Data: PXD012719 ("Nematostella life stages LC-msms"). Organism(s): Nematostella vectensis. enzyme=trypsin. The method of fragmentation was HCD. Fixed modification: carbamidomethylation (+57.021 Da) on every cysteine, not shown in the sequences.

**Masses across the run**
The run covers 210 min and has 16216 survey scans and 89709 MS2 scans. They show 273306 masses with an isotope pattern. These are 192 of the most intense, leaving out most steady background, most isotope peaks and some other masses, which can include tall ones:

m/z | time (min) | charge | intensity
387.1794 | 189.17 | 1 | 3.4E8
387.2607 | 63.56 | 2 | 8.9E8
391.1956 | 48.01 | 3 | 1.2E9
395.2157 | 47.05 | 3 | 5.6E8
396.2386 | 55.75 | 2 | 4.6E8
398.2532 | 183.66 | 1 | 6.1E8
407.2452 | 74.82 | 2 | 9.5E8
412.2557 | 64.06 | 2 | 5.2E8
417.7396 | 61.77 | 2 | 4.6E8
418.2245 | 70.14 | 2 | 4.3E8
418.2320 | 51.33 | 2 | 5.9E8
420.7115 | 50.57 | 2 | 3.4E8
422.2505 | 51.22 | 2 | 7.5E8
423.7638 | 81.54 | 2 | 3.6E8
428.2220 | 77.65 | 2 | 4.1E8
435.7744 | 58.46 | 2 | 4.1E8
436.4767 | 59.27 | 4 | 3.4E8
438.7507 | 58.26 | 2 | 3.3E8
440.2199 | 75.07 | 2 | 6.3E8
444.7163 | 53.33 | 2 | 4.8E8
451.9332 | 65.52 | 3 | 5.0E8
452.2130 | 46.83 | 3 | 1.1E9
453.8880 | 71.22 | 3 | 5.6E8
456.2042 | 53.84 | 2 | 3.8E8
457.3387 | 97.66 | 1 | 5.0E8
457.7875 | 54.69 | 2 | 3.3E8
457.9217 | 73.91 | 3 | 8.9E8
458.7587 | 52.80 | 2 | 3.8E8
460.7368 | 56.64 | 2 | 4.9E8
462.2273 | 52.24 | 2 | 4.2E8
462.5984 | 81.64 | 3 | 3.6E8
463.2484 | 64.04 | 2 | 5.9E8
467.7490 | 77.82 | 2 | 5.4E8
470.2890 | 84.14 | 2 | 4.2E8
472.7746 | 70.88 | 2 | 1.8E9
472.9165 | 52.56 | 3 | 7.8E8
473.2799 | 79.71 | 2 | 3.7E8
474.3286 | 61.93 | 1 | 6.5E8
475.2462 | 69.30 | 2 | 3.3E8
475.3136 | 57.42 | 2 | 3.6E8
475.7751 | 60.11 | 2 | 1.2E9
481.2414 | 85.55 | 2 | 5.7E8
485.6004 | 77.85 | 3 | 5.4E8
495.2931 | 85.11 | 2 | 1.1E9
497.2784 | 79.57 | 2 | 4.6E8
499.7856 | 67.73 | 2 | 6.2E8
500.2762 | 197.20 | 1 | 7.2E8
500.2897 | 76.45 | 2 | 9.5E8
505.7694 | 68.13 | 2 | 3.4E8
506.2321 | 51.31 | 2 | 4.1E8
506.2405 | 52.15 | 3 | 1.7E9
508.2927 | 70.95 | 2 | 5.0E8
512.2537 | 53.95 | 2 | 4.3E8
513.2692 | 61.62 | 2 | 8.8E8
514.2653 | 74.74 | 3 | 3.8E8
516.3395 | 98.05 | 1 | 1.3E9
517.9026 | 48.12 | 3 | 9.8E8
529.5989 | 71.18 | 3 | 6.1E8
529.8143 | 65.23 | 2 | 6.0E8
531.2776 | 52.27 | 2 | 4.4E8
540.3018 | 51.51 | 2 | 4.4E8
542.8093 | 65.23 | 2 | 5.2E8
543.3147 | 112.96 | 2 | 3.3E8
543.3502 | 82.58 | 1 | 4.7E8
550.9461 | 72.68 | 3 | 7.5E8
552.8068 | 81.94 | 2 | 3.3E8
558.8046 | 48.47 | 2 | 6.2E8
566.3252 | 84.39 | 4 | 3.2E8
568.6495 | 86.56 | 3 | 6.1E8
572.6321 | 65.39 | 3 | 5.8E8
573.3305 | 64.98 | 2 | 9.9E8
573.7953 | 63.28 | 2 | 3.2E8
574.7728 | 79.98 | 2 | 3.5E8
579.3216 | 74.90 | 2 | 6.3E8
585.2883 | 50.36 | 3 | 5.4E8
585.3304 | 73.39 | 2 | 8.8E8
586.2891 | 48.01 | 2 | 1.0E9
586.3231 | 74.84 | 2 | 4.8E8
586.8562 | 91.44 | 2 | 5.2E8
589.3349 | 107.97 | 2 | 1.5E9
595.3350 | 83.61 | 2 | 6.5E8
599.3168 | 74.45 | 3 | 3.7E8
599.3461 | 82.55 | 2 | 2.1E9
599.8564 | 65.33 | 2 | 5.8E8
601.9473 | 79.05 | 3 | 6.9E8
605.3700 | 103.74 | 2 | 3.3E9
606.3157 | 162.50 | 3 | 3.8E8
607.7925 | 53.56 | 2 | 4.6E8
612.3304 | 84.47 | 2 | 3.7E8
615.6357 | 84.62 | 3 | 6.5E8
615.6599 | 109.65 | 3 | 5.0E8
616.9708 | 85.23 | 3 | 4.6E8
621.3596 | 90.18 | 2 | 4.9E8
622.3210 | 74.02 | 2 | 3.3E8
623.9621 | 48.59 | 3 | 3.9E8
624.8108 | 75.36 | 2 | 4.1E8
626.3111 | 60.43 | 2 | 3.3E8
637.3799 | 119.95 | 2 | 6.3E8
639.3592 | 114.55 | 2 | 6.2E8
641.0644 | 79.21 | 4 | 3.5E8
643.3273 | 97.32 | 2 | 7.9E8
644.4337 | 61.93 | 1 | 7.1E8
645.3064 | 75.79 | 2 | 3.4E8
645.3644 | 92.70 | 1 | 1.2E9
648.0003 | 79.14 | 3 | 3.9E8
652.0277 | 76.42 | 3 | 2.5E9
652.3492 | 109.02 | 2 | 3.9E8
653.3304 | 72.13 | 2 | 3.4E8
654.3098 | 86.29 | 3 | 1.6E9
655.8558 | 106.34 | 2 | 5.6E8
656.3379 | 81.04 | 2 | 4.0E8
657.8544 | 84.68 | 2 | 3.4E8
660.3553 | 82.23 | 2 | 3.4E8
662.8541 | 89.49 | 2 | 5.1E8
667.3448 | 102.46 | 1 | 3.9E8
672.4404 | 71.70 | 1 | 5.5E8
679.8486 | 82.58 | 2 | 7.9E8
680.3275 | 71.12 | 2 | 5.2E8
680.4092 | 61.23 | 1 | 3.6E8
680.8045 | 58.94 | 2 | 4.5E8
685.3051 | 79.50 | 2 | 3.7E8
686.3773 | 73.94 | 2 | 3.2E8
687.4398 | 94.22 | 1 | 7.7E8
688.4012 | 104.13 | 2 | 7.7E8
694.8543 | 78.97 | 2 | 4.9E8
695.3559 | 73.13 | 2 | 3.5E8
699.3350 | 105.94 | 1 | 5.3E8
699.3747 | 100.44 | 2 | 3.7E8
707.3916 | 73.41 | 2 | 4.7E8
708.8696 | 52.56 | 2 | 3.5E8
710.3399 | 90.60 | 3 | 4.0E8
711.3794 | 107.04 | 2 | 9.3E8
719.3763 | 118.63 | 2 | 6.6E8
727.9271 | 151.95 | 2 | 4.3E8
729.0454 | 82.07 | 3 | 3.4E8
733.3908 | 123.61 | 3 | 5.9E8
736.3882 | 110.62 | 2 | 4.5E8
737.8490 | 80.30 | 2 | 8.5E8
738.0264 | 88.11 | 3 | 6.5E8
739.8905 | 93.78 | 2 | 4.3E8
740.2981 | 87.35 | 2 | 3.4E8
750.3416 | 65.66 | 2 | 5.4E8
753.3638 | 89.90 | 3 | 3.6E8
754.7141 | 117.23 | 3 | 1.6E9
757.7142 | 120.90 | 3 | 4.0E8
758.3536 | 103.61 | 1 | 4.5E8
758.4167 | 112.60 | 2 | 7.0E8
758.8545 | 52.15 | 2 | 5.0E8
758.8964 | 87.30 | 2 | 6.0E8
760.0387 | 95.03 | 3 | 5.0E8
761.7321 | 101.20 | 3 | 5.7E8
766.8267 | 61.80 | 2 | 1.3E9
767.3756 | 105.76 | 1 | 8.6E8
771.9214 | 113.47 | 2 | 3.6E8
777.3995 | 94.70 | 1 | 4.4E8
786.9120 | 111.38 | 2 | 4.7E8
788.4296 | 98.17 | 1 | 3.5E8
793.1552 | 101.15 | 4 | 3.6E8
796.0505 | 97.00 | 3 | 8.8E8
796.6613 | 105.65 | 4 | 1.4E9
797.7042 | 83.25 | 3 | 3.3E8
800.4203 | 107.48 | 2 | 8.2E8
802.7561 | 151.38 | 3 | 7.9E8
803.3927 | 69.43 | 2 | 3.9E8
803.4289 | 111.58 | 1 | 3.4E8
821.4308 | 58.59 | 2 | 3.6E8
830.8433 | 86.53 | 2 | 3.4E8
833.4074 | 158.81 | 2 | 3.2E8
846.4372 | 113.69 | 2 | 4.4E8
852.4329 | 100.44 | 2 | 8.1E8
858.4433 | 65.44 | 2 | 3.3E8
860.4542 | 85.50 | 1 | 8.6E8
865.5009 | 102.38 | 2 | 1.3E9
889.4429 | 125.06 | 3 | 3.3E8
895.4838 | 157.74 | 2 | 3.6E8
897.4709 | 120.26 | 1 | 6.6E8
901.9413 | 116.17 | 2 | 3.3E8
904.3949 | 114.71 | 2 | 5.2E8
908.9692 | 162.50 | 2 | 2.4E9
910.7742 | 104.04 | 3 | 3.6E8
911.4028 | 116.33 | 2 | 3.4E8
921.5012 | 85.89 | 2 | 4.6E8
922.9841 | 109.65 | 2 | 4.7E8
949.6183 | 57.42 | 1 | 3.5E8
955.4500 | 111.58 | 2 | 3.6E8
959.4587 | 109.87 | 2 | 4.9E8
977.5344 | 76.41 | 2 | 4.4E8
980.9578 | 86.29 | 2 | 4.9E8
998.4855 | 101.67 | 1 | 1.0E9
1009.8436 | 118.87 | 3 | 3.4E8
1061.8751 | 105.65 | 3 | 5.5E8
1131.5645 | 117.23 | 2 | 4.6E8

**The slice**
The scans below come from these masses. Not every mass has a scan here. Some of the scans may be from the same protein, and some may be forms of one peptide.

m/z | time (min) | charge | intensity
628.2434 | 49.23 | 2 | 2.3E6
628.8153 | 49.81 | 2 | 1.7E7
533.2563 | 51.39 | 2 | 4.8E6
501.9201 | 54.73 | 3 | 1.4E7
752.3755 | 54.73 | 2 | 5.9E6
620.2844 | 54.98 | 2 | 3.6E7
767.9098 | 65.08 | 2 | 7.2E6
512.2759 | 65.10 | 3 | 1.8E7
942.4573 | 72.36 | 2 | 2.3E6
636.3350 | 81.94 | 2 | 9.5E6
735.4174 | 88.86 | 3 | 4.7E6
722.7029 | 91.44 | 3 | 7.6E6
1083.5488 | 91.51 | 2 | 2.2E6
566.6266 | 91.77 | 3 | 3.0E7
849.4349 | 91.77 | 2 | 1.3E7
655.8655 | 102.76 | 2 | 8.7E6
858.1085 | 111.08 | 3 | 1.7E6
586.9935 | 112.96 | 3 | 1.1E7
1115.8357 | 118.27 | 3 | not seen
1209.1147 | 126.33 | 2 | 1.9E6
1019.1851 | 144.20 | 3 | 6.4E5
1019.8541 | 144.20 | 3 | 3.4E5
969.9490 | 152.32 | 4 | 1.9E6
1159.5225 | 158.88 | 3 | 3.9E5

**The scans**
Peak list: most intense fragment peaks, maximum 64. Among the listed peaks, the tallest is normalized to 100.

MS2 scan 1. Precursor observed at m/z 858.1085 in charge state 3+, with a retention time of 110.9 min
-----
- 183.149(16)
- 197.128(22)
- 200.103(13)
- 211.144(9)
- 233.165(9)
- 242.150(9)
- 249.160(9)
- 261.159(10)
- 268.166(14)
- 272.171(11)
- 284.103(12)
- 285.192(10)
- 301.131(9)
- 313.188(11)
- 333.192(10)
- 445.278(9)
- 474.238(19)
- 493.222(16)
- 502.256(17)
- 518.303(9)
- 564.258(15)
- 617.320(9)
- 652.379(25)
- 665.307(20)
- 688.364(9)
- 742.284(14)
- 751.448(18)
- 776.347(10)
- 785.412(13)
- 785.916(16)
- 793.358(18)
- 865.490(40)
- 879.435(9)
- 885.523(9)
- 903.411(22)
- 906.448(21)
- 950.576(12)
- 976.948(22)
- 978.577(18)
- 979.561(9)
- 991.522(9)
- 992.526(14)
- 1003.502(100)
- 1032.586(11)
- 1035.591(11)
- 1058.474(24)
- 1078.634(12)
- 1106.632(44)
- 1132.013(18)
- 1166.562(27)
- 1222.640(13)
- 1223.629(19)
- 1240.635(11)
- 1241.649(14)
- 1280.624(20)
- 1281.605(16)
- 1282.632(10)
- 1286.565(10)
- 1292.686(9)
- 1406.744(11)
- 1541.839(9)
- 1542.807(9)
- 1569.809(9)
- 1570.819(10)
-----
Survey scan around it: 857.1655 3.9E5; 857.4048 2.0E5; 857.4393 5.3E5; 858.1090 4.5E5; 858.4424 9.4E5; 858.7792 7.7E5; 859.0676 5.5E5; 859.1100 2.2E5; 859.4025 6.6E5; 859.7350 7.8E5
Call: REPLGVVGGIGAWNYPIQTACWK
Posterior probability: 99%
Other possibilities: n/a
Source protein: Aldehyde dehydrogenase domain-containing protein (NEMVEDRAFT_v1g192075, A7SPJ4)
Peak identities: y2 (333.19), y3 (493.22), y4 (564.26), y5 (665.31), y6 (793.36), y7 (906.45), y8 (1003.50), y8^2 (502.26), y9 (1166.56), y10 (1280.62), b6 (652.38), b7 (751.45), b9 (865.49), b10 (978.58), b11 (1035.59), b11^2 (518.30), b12 (1106.63), b14 (1406.74), b15 (1569.81), b15^2 (785.41), y6-17 (776.35), a10 (950.58), a12 (1078.63), int PL-28 (183.15), int PL (211.14), int IQ (242.15), int PLG (268.17), int WN (301.13), int GVVG (313.19), b15^2 iso1 (785.92), b15 iso1 (1570.82)

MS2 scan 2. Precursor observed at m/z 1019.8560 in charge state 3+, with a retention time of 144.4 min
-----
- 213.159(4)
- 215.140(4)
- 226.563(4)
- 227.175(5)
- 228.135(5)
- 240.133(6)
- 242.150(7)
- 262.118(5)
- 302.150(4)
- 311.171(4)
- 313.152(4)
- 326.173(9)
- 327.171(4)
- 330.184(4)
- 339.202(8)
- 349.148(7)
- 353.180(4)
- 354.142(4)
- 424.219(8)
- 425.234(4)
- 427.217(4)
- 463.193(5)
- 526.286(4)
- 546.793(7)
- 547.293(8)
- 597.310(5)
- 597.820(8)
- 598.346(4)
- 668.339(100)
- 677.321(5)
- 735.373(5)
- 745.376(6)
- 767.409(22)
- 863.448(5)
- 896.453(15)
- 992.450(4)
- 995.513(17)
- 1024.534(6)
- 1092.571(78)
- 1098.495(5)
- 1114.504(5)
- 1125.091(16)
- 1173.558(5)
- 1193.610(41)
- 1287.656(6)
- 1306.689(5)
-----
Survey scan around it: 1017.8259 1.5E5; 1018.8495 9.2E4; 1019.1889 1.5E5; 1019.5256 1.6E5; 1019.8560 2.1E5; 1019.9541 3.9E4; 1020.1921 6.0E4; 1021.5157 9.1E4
Call: VIGSLQAGTCWINSFNITPVEVPFGGYK at M+3
Posterior probability: 85%
Other possibilities: n/a
Source protein: Aldehyde dehydrogenase domain-containing protein (NEMVEDRAFT_v1g192075, A7SPJ4)
Peak identities: y4 (424.22), y6 (668.34), y7 (767.41), y8 (896.45), y9 (995.51), y10 (1092.57), y10^2 (546.79), y11 (1193.61), y11^2 (597.31), y12 (1306.69), b2 (213.16), b6 (598.35), b11 (1173.56), b4-18 (339.20), int IT (215.14), int IN (228.14), int LQ (242.15), int FN (262.12), int PFG (302.15), int PVE (326.17), int NSF (349.15), int TPVE (427.22), int NSFN (463.19), y10^2 iso1 (547.29)

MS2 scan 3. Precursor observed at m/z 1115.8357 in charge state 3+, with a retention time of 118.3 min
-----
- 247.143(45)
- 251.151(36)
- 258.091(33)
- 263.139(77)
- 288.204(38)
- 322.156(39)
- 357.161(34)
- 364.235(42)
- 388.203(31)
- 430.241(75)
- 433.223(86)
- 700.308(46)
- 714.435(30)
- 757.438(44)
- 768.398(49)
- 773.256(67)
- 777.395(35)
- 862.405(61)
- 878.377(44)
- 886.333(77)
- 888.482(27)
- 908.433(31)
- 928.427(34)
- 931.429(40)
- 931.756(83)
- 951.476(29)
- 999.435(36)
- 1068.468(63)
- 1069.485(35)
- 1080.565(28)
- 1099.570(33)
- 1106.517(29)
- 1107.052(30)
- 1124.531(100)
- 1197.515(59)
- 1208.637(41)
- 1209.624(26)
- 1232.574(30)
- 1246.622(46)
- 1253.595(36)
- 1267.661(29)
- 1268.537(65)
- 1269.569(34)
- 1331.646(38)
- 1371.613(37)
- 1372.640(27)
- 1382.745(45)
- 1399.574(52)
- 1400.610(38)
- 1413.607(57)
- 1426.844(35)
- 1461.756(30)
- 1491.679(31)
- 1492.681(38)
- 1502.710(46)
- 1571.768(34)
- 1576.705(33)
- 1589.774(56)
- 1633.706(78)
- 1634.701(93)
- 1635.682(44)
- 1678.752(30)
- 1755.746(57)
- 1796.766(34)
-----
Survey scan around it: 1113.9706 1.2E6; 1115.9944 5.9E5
Call: LHLPEPLTSGYYMSPCVMAECTDDMTVVK at M+1
Posterior probability: 90%
Other possibilities: n/a
Source protein: Aldehyde dehydrogenase domain-containing protein (NEMVEDRAFT_v1g192075, A7SPJ4)
Peak identities: y8 (908.43), y9 (1068.47), y10 (1197.52), y11 (1268.54), y12 (1399.57), y12^2 (700.31), y15 (1755.75), y15^2 (878.38), b2 (251.15), b3 (364.24), b11 (1208.64), b14 (1589.77), b22^2 (1269.57), b14-18 (1571.77), int PCV (357.16)

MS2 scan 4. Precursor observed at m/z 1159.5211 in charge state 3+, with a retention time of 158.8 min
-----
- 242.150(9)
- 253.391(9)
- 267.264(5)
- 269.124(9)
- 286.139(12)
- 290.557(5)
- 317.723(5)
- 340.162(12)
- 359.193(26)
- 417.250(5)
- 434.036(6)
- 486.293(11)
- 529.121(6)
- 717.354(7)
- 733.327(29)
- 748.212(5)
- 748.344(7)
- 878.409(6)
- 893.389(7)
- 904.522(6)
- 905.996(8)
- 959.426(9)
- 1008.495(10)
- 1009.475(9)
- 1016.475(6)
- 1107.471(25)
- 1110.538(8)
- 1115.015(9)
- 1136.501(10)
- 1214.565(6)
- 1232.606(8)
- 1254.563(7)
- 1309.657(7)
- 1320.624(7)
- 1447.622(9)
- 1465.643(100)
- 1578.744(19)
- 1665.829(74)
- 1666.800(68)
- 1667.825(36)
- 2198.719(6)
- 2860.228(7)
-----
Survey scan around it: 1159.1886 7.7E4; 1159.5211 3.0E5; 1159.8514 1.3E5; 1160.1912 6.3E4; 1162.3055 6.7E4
Call: DIGVTDFESYSCAPGN[+0.9840]ALLPDFFLDEAGDPDK
Posterior probability: 35%
Other possibilities: DIGVTDFESYSCAPGNALLPDFFLDEAGDPDK at M+1, 25%
Deamidation and a 13C precursor both add about 1 Da.
Source protein: Hydroxysteroid dehydrogenase-like protein 2 (NEMVEDRAFT_v1g184356, A7S138), if the peptide is right
Peak identities (first sequence): y3 (359.19), y9 (959.43), y13 (1465.64), y13^2 (733.33), y14 (1578.74), y19^2 (1016.48), b3 (286.14), b7 (748.34), y13-18 (1447.62)

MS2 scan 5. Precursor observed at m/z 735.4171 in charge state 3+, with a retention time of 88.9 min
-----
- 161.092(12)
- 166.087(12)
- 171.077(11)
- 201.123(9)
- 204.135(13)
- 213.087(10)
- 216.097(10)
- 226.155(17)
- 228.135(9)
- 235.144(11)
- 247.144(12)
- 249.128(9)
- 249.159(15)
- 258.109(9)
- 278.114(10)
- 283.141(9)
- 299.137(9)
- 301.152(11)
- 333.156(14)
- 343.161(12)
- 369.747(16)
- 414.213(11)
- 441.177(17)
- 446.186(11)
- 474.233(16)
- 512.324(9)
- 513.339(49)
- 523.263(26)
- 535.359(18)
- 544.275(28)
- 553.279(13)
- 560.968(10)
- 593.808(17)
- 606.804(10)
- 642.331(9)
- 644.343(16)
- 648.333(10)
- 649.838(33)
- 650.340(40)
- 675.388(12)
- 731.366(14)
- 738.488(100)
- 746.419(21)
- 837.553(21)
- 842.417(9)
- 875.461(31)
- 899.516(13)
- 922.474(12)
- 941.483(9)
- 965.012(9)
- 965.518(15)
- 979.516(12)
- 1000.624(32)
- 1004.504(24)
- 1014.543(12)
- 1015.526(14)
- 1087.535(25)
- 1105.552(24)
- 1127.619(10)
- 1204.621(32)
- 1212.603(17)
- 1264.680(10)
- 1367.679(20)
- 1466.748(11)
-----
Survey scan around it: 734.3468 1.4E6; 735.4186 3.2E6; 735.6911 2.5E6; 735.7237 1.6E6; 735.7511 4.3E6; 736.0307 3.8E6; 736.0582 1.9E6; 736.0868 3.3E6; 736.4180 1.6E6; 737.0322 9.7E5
Call: RLLEYAEETVYVPKPLVGK
Posterior probability: 99%
Other possibilities: n/a
Source protein: Agenet-like domain-containing protein (NEMVEDRAFT_v1g202420, A7RUN8)
Peak identities: y2 (204.14), y5 (513.34), y7 (738.49), y7^2 (369.75), y8 (837.55), y9 (1000.62), b4 (512.32), b5 (675.39), b6 (746.42), b7 (875.46), b8 (1004.50), b9 (1105.55), b9^2 (553.28), b10 (1204.62), b11 (1367.68), b12 (1466.75), b9-18 (1087.54), b9-18^2 (544.28), b10-18^2 (593.81), int TV (201.12), int PK (226.16), int PKPLV (535.36)

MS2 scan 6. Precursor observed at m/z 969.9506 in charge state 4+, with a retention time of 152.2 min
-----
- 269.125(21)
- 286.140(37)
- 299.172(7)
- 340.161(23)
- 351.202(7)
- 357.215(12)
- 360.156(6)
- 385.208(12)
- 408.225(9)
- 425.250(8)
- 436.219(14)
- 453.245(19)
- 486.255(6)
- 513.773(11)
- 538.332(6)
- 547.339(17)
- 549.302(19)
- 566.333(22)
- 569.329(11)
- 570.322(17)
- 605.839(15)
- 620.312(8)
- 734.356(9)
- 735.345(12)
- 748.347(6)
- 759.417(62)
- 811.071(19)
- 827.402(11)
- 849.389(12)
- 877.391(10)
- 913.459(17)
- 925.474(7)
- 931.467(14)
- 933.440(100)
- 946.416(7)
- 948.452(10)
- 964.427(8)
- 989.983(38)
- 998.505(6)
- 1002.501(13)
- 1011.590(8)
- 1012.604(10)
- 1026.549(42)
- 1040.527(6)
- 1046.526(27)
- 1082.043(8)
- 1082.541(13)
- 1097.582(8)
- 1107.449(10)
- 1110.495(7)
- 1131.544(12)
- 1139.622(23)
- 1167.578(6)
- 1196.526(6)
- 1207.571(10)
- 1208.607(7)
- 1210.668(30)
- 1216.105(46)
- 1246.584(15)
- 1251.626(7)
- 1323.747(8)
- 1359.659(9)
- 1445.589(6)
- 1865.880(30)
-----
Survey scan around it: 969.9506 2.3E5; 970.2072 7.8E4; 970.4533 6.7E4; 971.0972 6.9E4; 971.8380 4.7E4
Call: DIGVTDFESYSCAPGNALLPDFFLDEAGDPDKLMR at M+1
Posterior probability: 99%
Other possibilities: n/a
Source protein: Hydroxysteroid dehydrogenase-like protein 2 (NEMVEDRAFT_v1g184356, A7S138)
Peak identities: y4 (547.34), y6 (759.42), y8 (931.47), y9 (1002.50), y10 (1131.54), y11 (1246.58), y12 (1359.66), y14^2 (827.40), y16 (1865.88), y16^2 (933.44), y17^2 (989.98), y18^2 (1046.53), y19^2 (1082.04), y21^2 (1167.58), y22^2 (1216.11), y22^3 (811.07), y23^2 (1251.63), b3 (286.14), b4 (385.21), b5 (486.26), b7 (748.35), b8 (877.39), b9 (964.43), b13 (1445.59), y8-18 (913.46), b9-18 (946.42), a4 (357.22), int PGN (269.13), int NAL (299.17), int APGN (340.16), int PDF (360.16), int FFL (408.23), int PGNAL (453.25), int PGNALL (566.33), int PDFFL (620.31), y19^2 iso1 (1082.54)

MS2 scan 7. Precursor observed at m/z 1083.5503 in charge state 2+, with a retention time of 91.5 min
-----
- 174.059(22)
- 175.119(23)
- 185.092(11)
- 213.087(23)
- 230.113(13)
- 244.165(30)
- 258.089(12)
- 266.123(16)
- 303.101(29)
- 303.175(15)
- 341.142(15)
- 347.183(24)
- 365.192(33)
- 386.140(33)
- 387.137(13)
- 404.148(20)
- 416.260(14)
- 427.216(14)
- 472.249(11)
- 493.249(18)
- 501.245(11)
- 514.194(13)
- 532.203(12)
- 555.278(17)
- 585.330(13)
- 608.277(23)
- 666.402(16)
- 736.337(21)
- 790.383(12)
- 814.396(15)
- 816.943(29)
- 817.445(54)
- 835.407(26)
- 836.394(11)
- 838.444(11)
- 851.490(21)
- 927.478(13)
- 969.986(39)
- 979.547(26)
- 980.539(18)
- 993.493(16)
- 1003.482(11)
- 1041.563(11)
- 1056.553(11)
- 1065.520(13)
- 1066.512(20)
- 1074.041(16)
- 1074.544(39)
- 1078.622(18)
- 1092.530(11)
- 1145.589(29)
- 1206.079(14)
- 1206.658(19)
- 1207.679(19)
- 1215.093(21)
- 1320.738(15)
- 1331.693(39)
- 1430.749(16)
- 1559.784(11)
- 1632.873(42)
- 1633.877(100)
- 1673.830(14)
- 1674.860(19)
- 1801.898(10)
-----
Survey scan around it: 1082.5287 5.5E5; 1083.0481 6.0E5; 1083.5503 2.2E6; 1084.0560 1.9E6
Call: NIHQDQVSVAFLNDLNNPK
Posterior probability: 99%
Other possibilities: n/a
Source protein: Agenet-like domain-containing protein (NEMVEDRAFT_v1g202420, A7RUN8)
Peak identities: y2 (244.17), y4 (472.25), y5 (585.33), y7 (814.40), y8 (927.48), y9 (1074.54), y10 (1145.59), y12 (1331.69), y13 (1430.75), y15 (1673.83), y16 (1801.90), y17^2 (969.99), b3 (365.19), b4 (493.25), b5 (608.28), b6 (736.34), b7 (835.41), b10 (1092.53), y9-18 (1056.55), b3-18 (347.18), b9-18 (1003.48)

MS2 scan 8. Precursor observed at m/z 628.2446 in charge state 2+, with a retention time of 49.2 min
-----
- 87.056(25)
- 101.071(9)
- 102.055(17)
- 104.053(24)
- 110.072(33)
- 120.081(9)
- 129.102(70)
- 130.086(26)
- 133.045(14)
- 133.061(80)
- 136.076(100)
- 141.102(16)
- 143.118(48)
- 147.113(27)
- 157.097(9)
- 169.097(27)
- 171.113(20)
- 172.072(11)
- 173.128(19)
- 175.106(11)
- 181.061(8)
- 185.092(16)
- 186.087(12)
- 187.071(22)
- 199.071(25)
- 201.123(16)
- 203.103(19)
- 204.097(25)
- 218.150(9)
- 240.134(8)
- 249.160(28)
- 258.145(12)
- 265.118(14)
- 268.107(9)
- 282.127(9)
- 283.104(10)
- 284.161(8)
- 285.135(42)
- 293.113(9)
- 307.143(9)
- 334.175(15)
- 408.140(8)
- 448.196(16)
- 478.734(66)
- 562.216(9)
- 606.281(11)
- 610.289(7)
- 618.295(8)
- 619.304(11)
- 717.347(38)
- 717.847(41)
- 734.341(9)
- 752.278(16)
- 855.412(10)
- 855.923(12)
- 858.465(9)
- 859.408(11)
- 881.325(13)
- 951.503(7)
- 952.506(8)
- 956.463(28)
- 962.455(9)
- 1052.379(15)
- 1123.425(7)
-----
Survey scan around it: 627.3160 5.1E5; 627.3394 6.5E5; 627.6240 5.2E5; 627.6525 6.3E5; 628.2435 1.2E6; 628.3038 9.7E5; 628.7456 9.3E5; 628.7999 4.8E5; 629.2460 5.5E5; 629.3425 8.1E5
Call: FHYSGCEGNAN
Posterior probability: 99%
Other possibilities: n/a
Source protein: WAP domain-containing protein (NEMVEDRAFT_v1g9363, A7TD37)
Peak identities: y1 (133.06), y2 (204.10), b2 (285.14), b3 (448.20), b6 (752.28), b7 (881.33), b9 (1052.38), b10 (1123.43), b10^2 (562.22), y2-18 (186.09), y2-17 (187.07), N immonium (87.06), E immonium (102.06), H immonium (110.07), F immonium (120.08), Y immonium (136.08)

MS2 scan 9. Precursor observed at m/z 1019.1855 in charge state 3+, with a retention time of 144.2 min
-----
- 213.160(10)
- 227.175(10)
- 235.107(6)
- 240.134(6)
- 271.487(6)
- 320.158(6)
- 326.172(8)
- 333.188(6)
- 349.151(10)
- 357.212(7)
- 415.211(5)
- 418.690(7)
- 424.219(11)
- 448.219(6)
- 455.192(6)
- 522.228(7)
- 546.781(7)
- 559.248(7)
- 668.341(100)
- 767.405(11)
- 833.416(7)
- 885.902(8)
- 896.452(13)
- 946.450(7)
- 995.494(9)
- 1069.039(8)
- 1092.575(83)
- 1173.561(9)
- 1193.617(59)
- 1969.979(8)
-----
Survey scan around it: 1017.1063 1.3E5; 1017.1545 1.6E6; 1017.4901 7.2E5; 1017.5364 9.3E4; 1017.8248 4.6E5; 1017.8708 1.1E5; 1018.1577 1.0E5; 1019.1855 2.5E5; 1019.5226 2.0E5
Call: VIGSLQAGTCWINSFNITPVEVPFGGYK at M+1
Posterior probability: 85%
Other possibilities: n/a
Source protein: Aldehyde dehydrogenase domain-containing protein (NEMVEDRAFT_v1g192075, A7SPJ4)
Peak identities: y4 (424.22), y6 (668.34), y7 (767.41), y8 (896.45), y10 (1092.58), y10^2 (546.78), y11 (1193.62), b2 (213.16), b4 (357.21), b11 (1173.56), int SF (235.11), int PVE (326.17), int NSF (349.15)

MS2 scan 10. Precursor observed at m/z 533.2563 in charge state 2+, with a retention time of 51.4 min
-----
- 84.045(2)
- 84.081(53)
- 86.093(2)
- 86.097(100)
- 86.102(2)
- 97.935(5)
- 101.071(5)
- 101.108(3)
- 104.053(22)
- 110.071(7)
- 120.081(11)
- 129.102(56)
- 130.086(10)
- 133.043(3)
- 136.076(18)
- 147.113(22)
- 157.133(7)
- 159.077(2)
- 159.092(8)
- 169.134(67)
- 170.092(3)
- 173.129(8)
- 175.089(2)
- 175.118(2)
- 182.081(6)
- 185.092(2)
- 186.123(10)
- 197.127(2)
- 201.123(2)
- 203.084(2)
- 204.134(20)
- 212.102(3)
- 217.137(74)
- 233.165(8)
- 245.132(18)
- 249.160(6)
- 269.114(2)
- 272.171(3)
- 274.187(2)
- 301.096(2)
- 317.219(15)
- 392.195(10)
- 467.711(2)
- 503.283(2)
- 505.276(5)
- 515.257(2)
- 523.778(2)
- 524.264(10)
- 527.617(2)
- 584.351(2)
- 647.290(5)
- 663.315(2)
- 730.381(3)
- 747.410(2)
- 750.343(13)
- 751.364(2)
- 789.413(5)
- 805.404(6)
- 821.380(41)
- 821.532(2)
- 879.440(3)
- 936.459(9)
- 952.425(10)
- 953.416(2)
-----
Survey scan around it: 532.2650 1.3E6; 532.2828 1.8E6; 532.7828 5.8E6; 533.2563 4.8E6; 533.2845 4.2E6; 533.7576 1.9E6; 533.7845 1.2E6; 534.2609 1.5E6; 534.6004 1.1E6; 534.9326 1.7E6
Call: IMASCADGIK
Posterior probability: 95%
Other possibilities: n/a
Source protein: Aldehyde dehydrogenase domain-containing protein (NEMVEDRAFT_v1g192075, A7SPJ4)
Peak identities: y1 (147.11), y3 (317.22), y5 (503.28), y6 (663.32), y7 (750.34), y8 (821.38), y9 (952.43), b2 (245.13), y1-18 (129.10), y1-17 (130.09), y9-18^2 (467.71), a2 (217.14), int AS (159.08), int MA-28 (175.09), int MA (203.08), K-17 immonium (84.08), L/I immonium (86.10), K immonium (101.11), M immonium (104.05), C(cam) immonium (133.04)

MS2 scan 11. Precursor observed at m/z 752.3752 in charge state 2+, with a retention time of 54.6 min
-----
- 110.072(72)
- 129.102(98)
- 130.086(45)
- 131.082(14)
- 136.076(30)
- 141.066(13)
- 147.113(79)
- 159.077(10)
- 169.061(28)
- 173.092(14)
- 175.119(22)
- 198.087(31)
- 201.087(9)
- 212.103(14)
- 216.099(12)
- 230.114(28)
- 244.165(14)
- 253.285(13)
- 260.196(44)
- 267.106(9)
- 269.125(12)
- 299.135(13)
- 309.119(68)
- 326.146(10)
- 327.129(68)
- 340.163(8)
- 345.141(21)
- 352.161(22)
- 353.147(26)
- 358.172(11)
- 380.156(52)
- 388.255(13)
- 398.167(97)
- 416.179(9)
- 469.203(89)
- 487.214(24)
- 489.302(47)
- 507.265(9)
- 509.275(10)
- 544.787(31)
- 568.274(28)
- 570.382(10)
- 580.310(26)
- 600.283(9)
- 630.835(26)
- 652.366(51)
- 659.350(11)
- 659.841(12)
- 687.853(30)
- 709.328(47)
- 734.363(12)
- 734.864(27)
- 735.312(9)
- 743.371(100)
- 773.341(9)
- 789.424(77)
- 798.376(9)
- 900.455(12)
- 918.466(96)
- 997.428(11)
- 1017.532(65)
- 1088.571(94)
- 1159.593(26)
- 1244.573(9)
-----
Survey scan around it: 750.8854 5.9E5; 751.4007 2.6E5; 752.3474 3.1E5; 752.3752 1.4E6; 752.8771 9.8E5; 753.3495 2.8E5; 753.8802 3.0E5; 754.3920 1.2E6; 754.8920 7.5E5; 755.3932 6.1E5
Call: EGGTAAVEHYTQLK
Posterior probability: 99%
Other possibilities: n/a
Source protein: Aldehyde dehydrogenase domain-containing protein (NEMVEDRAFT_v1g192075, A7SPJ4)
Peak identities: y1 (147.11), y2 (260.20), y3 (388.26), y4 (489.30), y5 (652.37), y6 (789.42), y7 (918.47), y8 (1017.53), y8^2 (509.28), y9 (1088.57), y9^2 (544.79), y10 (1159.59), y10^2 (580.31), y11^2 (630.84), y12^2 (659.35), y13^2 (687.85), b4 (345.14), b5 (416.18), b6 (487.21), y1-18 (129.10), y1-17 (130.09), y7-18 (900.46), b2-18 (169.06), b4-18 (327.13), b5-18 (398.17), b6-18 (469.20), b7-18 (568.27), b10-18 (997.43), a2 (159.08), a3 (216.10), precursor-18^2 (743.37), int TA (173.09), int TQ-18 (212.10), int TQ (230.11), int EH (267.11), H immonium (110.07), Y immonium (136.08)

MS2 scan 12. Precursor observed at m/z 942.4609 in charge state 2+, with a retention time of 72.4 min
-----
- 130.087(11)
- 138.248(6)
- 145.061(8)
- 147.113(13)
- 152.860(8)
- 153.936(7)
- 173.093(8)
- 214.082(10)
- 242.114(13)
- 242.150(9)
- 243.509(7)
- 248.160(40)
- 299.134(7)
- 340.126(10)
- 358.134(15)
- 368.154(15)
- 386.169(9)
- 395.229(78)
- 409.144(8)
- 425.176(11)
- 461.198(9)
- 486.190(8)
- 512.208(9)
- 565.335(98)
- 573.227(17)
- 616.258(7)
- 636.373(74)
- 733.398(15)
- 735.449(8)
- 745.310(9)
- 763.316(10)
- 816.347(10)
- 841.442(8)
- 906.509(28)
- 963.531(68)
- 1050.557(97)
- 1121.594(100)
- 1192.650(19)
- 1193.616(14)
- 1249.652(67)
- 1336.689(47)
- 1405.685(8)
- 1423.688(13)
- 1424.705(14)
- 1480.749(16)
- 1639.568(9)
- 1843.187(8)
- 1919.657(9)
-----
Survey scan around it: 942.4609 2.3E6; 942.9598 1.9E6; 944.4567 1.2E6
Call: ATSGSGSSGAASGGNVAGLFTK
Posterior probability: 99%
Other possibilities: n/a
Source protein: Hydroxysteroid dehydrogenase-like protein 2 (NEMVEDRAFT_v1g184356, A7S138)
Peak identities: y1 (147.11), y2 (248.16), y3 (395.23), y5 (565.34), y6 (636.37), y7 (735.45), y9 (906.51), y10 (963.53), y11 (1050.56), y12 (1121.59), y13 (1192.65), y14 (1249.65), y15 (1336.69), y17 (1480.75), b2 (173.09), b6 (461.20), b10 (763.32), y1-17 (130.09), y16-18 (1405.69), b3-18 (242.11), b4-18 (299.13), b5-18 (386.17), b10-18 (745.31), b11-18 (816.35), int SG (145.06), int AGL (242.15)

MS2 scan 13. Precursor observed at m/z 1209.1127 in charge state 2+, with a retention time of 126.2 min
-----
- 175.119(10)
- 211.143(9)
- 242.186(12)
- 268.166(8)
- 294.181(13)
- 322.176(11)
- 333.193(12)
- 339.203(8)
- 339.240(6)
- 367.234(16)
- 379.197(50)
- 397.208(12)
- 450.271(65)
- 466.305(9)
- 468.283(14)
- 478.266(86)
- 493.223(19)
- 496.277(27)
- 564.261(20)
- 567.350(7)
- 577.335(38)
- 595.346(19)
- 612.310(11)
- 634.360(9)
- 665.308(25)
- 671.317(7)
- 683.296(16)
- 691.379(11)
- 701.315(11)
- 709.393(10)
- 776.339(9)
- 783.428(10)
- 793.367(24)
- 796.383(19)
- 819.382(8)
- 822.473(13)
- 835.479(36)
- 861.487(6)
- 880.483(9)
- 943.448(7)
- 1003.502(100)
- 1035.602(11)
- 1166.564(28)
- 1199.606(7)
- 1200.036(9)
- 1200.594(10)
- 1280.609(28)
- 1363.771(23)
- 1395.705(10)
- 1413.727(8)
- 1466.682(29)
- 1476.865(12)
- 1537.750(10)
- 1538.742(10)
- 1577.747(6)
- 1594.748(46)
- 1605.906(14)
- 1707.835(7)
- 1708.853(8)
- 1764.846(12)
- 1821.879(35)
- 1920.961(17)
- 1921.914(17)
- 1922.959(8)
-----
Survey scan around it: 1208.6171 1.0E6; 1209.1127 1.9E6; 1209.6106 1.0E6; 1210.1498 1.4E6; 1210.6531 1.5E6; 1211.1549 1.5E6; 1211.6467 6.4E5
Call: EPLGVVGGIGAWNYPIQTACWK at M+1
Posterior probability: 99%
Other possibilities: n/a
Source protein: Aldehyde dehydrogenase domain-containing protein (NEMVEDRAFT_v1g192075, A7SPJ4)
Peak identities: y2 (333.19), y3 (493.22), y4 (564.26), y5 (665.31), y6 (793.37), y8 (1003.50), y9 (1166.56), y10 (1280.61), y11 (1466.68), y13 (1594.75), y14 (1707.84), y15 (1764.85), y16 (1821.88), y17 (1920.96), b4 (397.21), b5 (496.28), b6 (595.35), b8 (709.39), b9 (822.47), b14 (1413.73), y6-17 (776.34), b3-18 (322.18), b4-18 (379.20), b5-18 (478.27), b6-18 (577.34), b7-18 (634.36), b8-18 (691.38), b10-18 (861.49), b14-18 (1395.71), a5 (468.28), a6 (567.35), precursor-18^2 (1199.61), int PL (211.14), int PLG (268.17), int PIQ (339.20), int PLGV (367.23), int PLGVV (466.31), int PIQTAC (671.32), y14 iso1 (1708.85)

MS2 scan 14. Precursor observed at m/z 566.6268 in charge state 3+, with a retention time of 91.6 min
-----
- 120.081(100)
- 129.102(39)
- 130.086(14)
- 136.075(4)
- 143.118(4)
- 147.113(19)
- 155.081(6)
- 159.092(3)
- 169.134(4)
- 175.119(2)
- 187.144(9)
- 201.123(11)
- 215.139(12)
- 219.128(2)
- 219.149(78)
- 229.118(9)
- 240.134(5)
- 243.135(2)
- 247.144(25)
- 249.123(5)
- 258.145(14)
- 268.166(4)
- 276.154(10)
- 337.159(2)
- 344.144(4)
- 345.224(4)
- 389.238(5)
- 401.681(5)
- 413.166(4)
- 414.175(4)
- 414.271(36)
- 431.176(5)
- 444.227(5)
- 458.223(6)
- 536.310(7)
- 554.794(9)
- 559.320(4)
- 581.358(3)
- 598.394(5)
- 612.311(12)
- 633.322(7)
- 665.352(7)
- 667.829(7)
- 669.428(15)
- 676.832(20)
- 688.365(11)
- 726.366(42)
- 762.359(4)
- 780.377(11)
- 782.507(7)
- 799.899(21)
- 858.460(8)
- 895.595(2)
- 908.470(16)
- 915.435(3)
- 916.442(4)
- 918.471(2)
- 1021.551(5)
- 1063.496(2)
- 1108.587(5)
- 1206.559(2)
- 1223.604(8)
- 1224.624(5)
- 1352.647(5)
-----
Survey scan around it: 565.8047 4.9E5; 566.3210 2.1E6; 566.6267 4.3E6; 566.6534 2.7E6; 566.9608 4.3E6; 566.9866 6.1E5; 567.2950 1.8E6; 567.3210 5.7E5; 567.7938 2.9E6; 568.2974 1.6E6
Call: VFVEDSIKDEFLEK
Posterior probability: 99%
Other possibilities: n/a
Source protein: Aldehyde dehydrogenase domain-containing protein (NEMVEDRAFT_v1g192075, A7SPJ4)
Peak identities: y1 (147.11), y2 (276.15), y3 (389.24), y4 (536.31), y5 (665.35), y6 (780.38), y7 (908.47), y8 (1021.55), y9 (1108.59), y9^2 (554.79), y10 (1223.60), y10^2 (612.31), y11 (1352.65), y11^2 (676.83), y12^2 (726.37), y13^2 (799.90), b2 (247.14), y1-18 (129.10), y1-17 (130.09), y2-18 (258.15), y6-18 (762.36), y11-18^2 (667.83), a2 (219.15), int SI (201.12), int LE-28 (215.14), int VE (229.12), int LE (243.14), int VED (344.14), int VEDS (431.18), F immonium (120.08)

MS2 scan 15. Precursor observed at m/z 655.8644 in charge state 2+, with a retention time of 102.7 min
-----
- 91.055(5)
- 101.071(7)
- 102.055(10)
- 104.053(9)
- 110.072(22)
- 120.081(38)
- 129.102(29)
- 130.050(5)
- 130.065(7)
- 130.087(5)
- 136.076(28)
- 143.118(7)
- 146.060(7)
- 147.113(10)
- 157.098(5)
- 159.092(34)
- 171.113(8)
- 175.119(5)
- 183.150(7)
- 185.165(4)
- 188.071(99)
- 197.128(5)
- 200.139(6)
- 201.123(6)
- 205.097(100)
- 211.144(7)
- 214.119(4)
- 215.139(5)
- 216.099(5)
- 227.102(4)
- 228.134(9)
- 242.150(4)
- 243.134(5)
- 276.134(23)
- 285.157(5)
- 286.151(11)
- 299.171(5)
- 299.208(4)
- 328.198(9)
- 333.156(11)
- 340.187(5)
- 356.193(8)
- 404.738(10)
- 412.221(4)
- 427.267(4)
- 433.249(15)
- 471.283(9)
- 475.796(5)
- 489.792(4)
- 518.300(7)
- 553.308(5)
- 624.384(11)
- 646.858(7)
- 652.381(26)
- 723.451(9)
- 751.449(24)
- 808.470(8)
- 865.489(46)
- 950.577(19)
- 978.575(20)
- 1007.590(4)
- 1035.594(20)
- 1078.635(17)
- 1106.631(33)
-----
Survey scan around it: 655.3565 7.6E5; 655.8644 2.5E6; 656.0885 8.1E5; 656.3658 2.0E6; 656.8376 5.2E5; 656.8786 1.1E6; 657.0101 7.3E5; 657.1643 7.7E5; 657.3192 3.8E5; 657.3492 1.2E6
Compared with scan 1, this peptide measures about 1261.59 Da lighter. Recurring here: that scan's b6, b7, b9, b10, b11, b11^2 and b12.
Call: REPLGVVGGIGAW
Posterior probability: 99%
Other possibilities: n/a
Source protein: Aldehyde dehydrogenase domain-containing protein (NEMVEDRAFT_v1g192075, A7SPJ4)
Peak identities: y1 (205.10), y2 (276.13), y3 (333.16), b2 (286.15), b5 (553.31), b6 (652.38), b7 (751.45), b8 (808.47), b8^2 (404.74), b9 (865.49), b9^2 (433.25), b10 (978.58), b10^2 (489.79), b11 (1035.59), b11^2 (518.30), b12 (1106.63), a6 (624.38), a7 (723.45), a10 (950.58), a12 (1078.64), precursor-18^2 (646.86), int GV-28 (129.10), int LG-28 (143.12), int GV (157.10), int LG (171.11), int PL-28 (183.15), int PL (211.14), int VGG (214.12), int EP (227.10), int GGI (228.13), int IGA (242.15), int GGIG (285.16), int GIGA (299.17), int EPL (340.19), E immonium (102.06), W immonium (159.09)

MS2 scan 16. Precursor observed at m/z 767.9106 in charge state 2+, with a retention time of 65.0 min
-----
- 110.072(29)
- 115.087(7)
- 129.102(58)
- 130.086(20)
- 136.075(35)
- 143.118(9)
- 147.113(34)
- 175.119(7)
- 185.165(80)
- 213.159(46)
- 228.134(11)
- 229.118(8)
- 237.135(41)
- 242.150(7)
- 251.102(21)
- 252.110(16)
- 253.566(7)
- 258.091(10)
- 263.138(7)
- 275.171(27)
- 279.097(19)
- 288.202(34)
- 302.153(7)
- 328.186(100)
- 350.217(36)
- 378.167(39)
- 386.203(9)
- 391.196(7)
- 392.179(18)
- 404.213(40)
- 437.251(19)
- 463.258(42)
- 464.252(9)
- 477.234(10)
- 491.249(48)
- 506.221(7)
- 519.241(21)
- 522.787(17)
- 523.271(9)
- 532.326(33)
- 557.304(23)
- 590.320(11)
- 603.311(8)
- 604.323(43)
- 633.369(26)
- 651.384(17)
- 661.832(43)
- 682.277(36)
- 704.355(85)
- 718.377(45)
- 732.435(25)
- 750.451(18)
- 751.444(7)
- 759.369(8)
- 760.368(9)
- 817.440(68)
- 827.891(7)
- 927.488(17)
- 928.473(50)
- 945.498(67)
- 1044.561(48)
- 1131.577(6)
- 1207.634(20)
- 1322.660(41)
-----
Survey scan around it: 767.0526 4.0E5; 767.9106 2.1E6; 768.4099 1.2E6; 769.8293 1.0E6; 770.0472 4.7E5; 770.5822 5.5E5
Call: VLDYVQIGKDEGAK
Posterior probability: 99%
Other possibilities: n/a
Source protein: Aldehyde dehydrogenase domain-containing protein (NEMVEDRAFT_v1g192075, A7SPJ4)
Peak identities: y1 (147.11), y3 (275.17), y4 (404.21), y5 (519.24), y7 (704.36), y8 (817.44), y9 (945.50), y10 (1044.56), y10^2 (522.79), y11 (1207.63), y11^2 (604.32), y12 (1322.66), y12^2 (661.83), b2 (213.16), b3 (328.19), b4 (491.25), b5 (590.32), b6 (718.38), y1-18 (129.10), y1-17 (130.09), y4-18 (386.20), y9-18 (927.49), y9-17 (928.47), y9-18^2 (464.25), b10-18^2 (557.30), a2 (185.17), a4 (463.26), int VQ (228.13), int LD (229.12), int QI (242.15), int DY-28 (251.10), int YV (263.14), int DY (279.10), int DYV (378.17), int YVQ (391.20), int LDY (392.18), int DYVQ (506.22), Y immonium (136.08)

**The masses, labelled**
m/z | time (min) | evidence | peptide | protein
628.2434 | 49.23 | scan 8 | FHYSGCEGNAN | WAP domain-containing protein (A7TD37)
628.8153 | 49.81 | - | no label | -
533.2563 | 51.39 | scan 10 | IMASCADGIK | Aldehyde dehydrogenase domain-containing protein (A7SPJ4)
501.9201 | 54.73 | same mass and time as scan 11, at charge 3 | EGGTAAVEHYTQLK | Aldehyde dehydrogenase domain-containing protein (A7SPJ4)
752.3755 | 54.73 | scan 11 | EGGTAAVEHYTQLK | Aldehyde dehydrogenase domain-containing protein (A7SPJ4)
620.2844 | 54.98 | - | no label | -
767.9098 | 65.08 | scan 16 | VLDYVQIGKDEGAK | Aldehyde dehydrogenase domain-containing protein (A7SPJ4)
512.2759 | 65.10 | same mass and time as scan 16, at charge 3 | VLDYVQIGKDEGAK | Aldehyde dehydrogenase domain-containing protein (A7SPJ4)
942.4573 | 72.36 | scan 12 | ATSGSGSSGAASGGNVAGLFTK | Hydroxysteroid dehydrogenase-like protein 2 (A7S138)
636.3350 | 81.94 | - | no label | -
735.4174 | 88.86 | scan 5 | RLLEYAEETVYVPKPLVGK | Agenet-like domain-containing protein (A7RUN8)
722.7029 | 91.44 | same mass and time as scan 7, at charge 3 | NIHQDQVSVAFLNDLNNPK | Agenet-like domain-containing protein (A7RUN8)
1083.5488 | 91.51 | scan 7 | NIHQDQVSVAFLNDLNNPK | Agenet-like domain-containing protein (A7RUN8)
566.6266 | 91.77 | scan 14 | VFVEDSIKDEFLEK | Aldehyde dehydrogenase domain-containing protein (A7SPJ4)
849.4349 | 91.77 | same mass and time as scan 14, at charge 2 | VFVEDSIKDEFLEK | Aldehyde dehydrogenase domain-containing protein (A7SPJ4)
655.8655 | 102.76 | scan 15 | REPLGVVGGIGAW | Aldehyde dehydrogenase domain-containing protein (A7SPJ4)
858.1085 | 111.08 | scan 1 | REPLGVVGGIGAWNYPIQTACWK | Aldehyde dehydrogenase domain-containing protein (A7SPJ4)
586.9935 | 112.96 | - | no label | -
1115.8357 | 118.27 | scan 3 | LHLPEPLTSGYYMSPCVMAECTDDMTVVK at M+1 | Aldehyde dehydrogenase domain-containing protein (A7SPJ4)
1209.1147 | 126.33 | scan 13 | EPLGVVGGIGAWNYPIQTACWK at M+1 | Aldehyde dehydrogenase domain-containing protein (A7SPJ4)
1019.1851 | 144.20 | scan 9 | VIGSLQAGTCWINSFNITPVEVPFGGYK at M+1 | Aldehyde dehydrogenase domain-containing protein (A7SPJ4)
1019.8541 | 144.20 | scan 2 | VIGSLQAGTCWINSFNITPVEVPFGGYK at M+3 | Aldehyde dehydrogenase domain-containing protein (A7SPJ4)
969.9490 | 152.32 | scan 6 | DIGVTDFESYSCAPGNALLPDFFLDEAGDPDKLMR at M+1 | Hydroxysteroid dehydrogenase-like protein 2 (A7S138)
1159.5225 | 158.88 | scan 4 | DIGVTDFESYSCAPGN[+0.9840]ALLPDFFLDEAGDPDK (only a guess) | Hydroxysteroid dehydrogenase-like protein 2 (A7S138), if the peptide is right

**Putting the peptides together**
- Scans 1, 2, 3, 9, 10, 11, 13, 14, 15 and 16: 9 peptides of Aldehyde dehydrogenase domain-containing protein (NEMVEDRAFT_v1g192075, A7SPJ4). These scans cover residues 116-138, 212-221, 266-279, 311-324, 332-360, 405-432 and 439-452 of its 465 residues.
- Scans 5 and 7: 2 peptides of Agenet-like domain-containing protein (NEMVEDRAFT_v1g202420, A7RUN8). These scans cover residues 22-40 and 276-294 of its 657 residues.
- Scans 6 and 12: 2 peptides of Hydroxysteroid dehydrogenase-like protein 2 (NEMVEDRAFT_v1g184356, A7S138). These scans cover residues 252-286 and 291-312 of its 415 residues. Scan 4 may belong here too.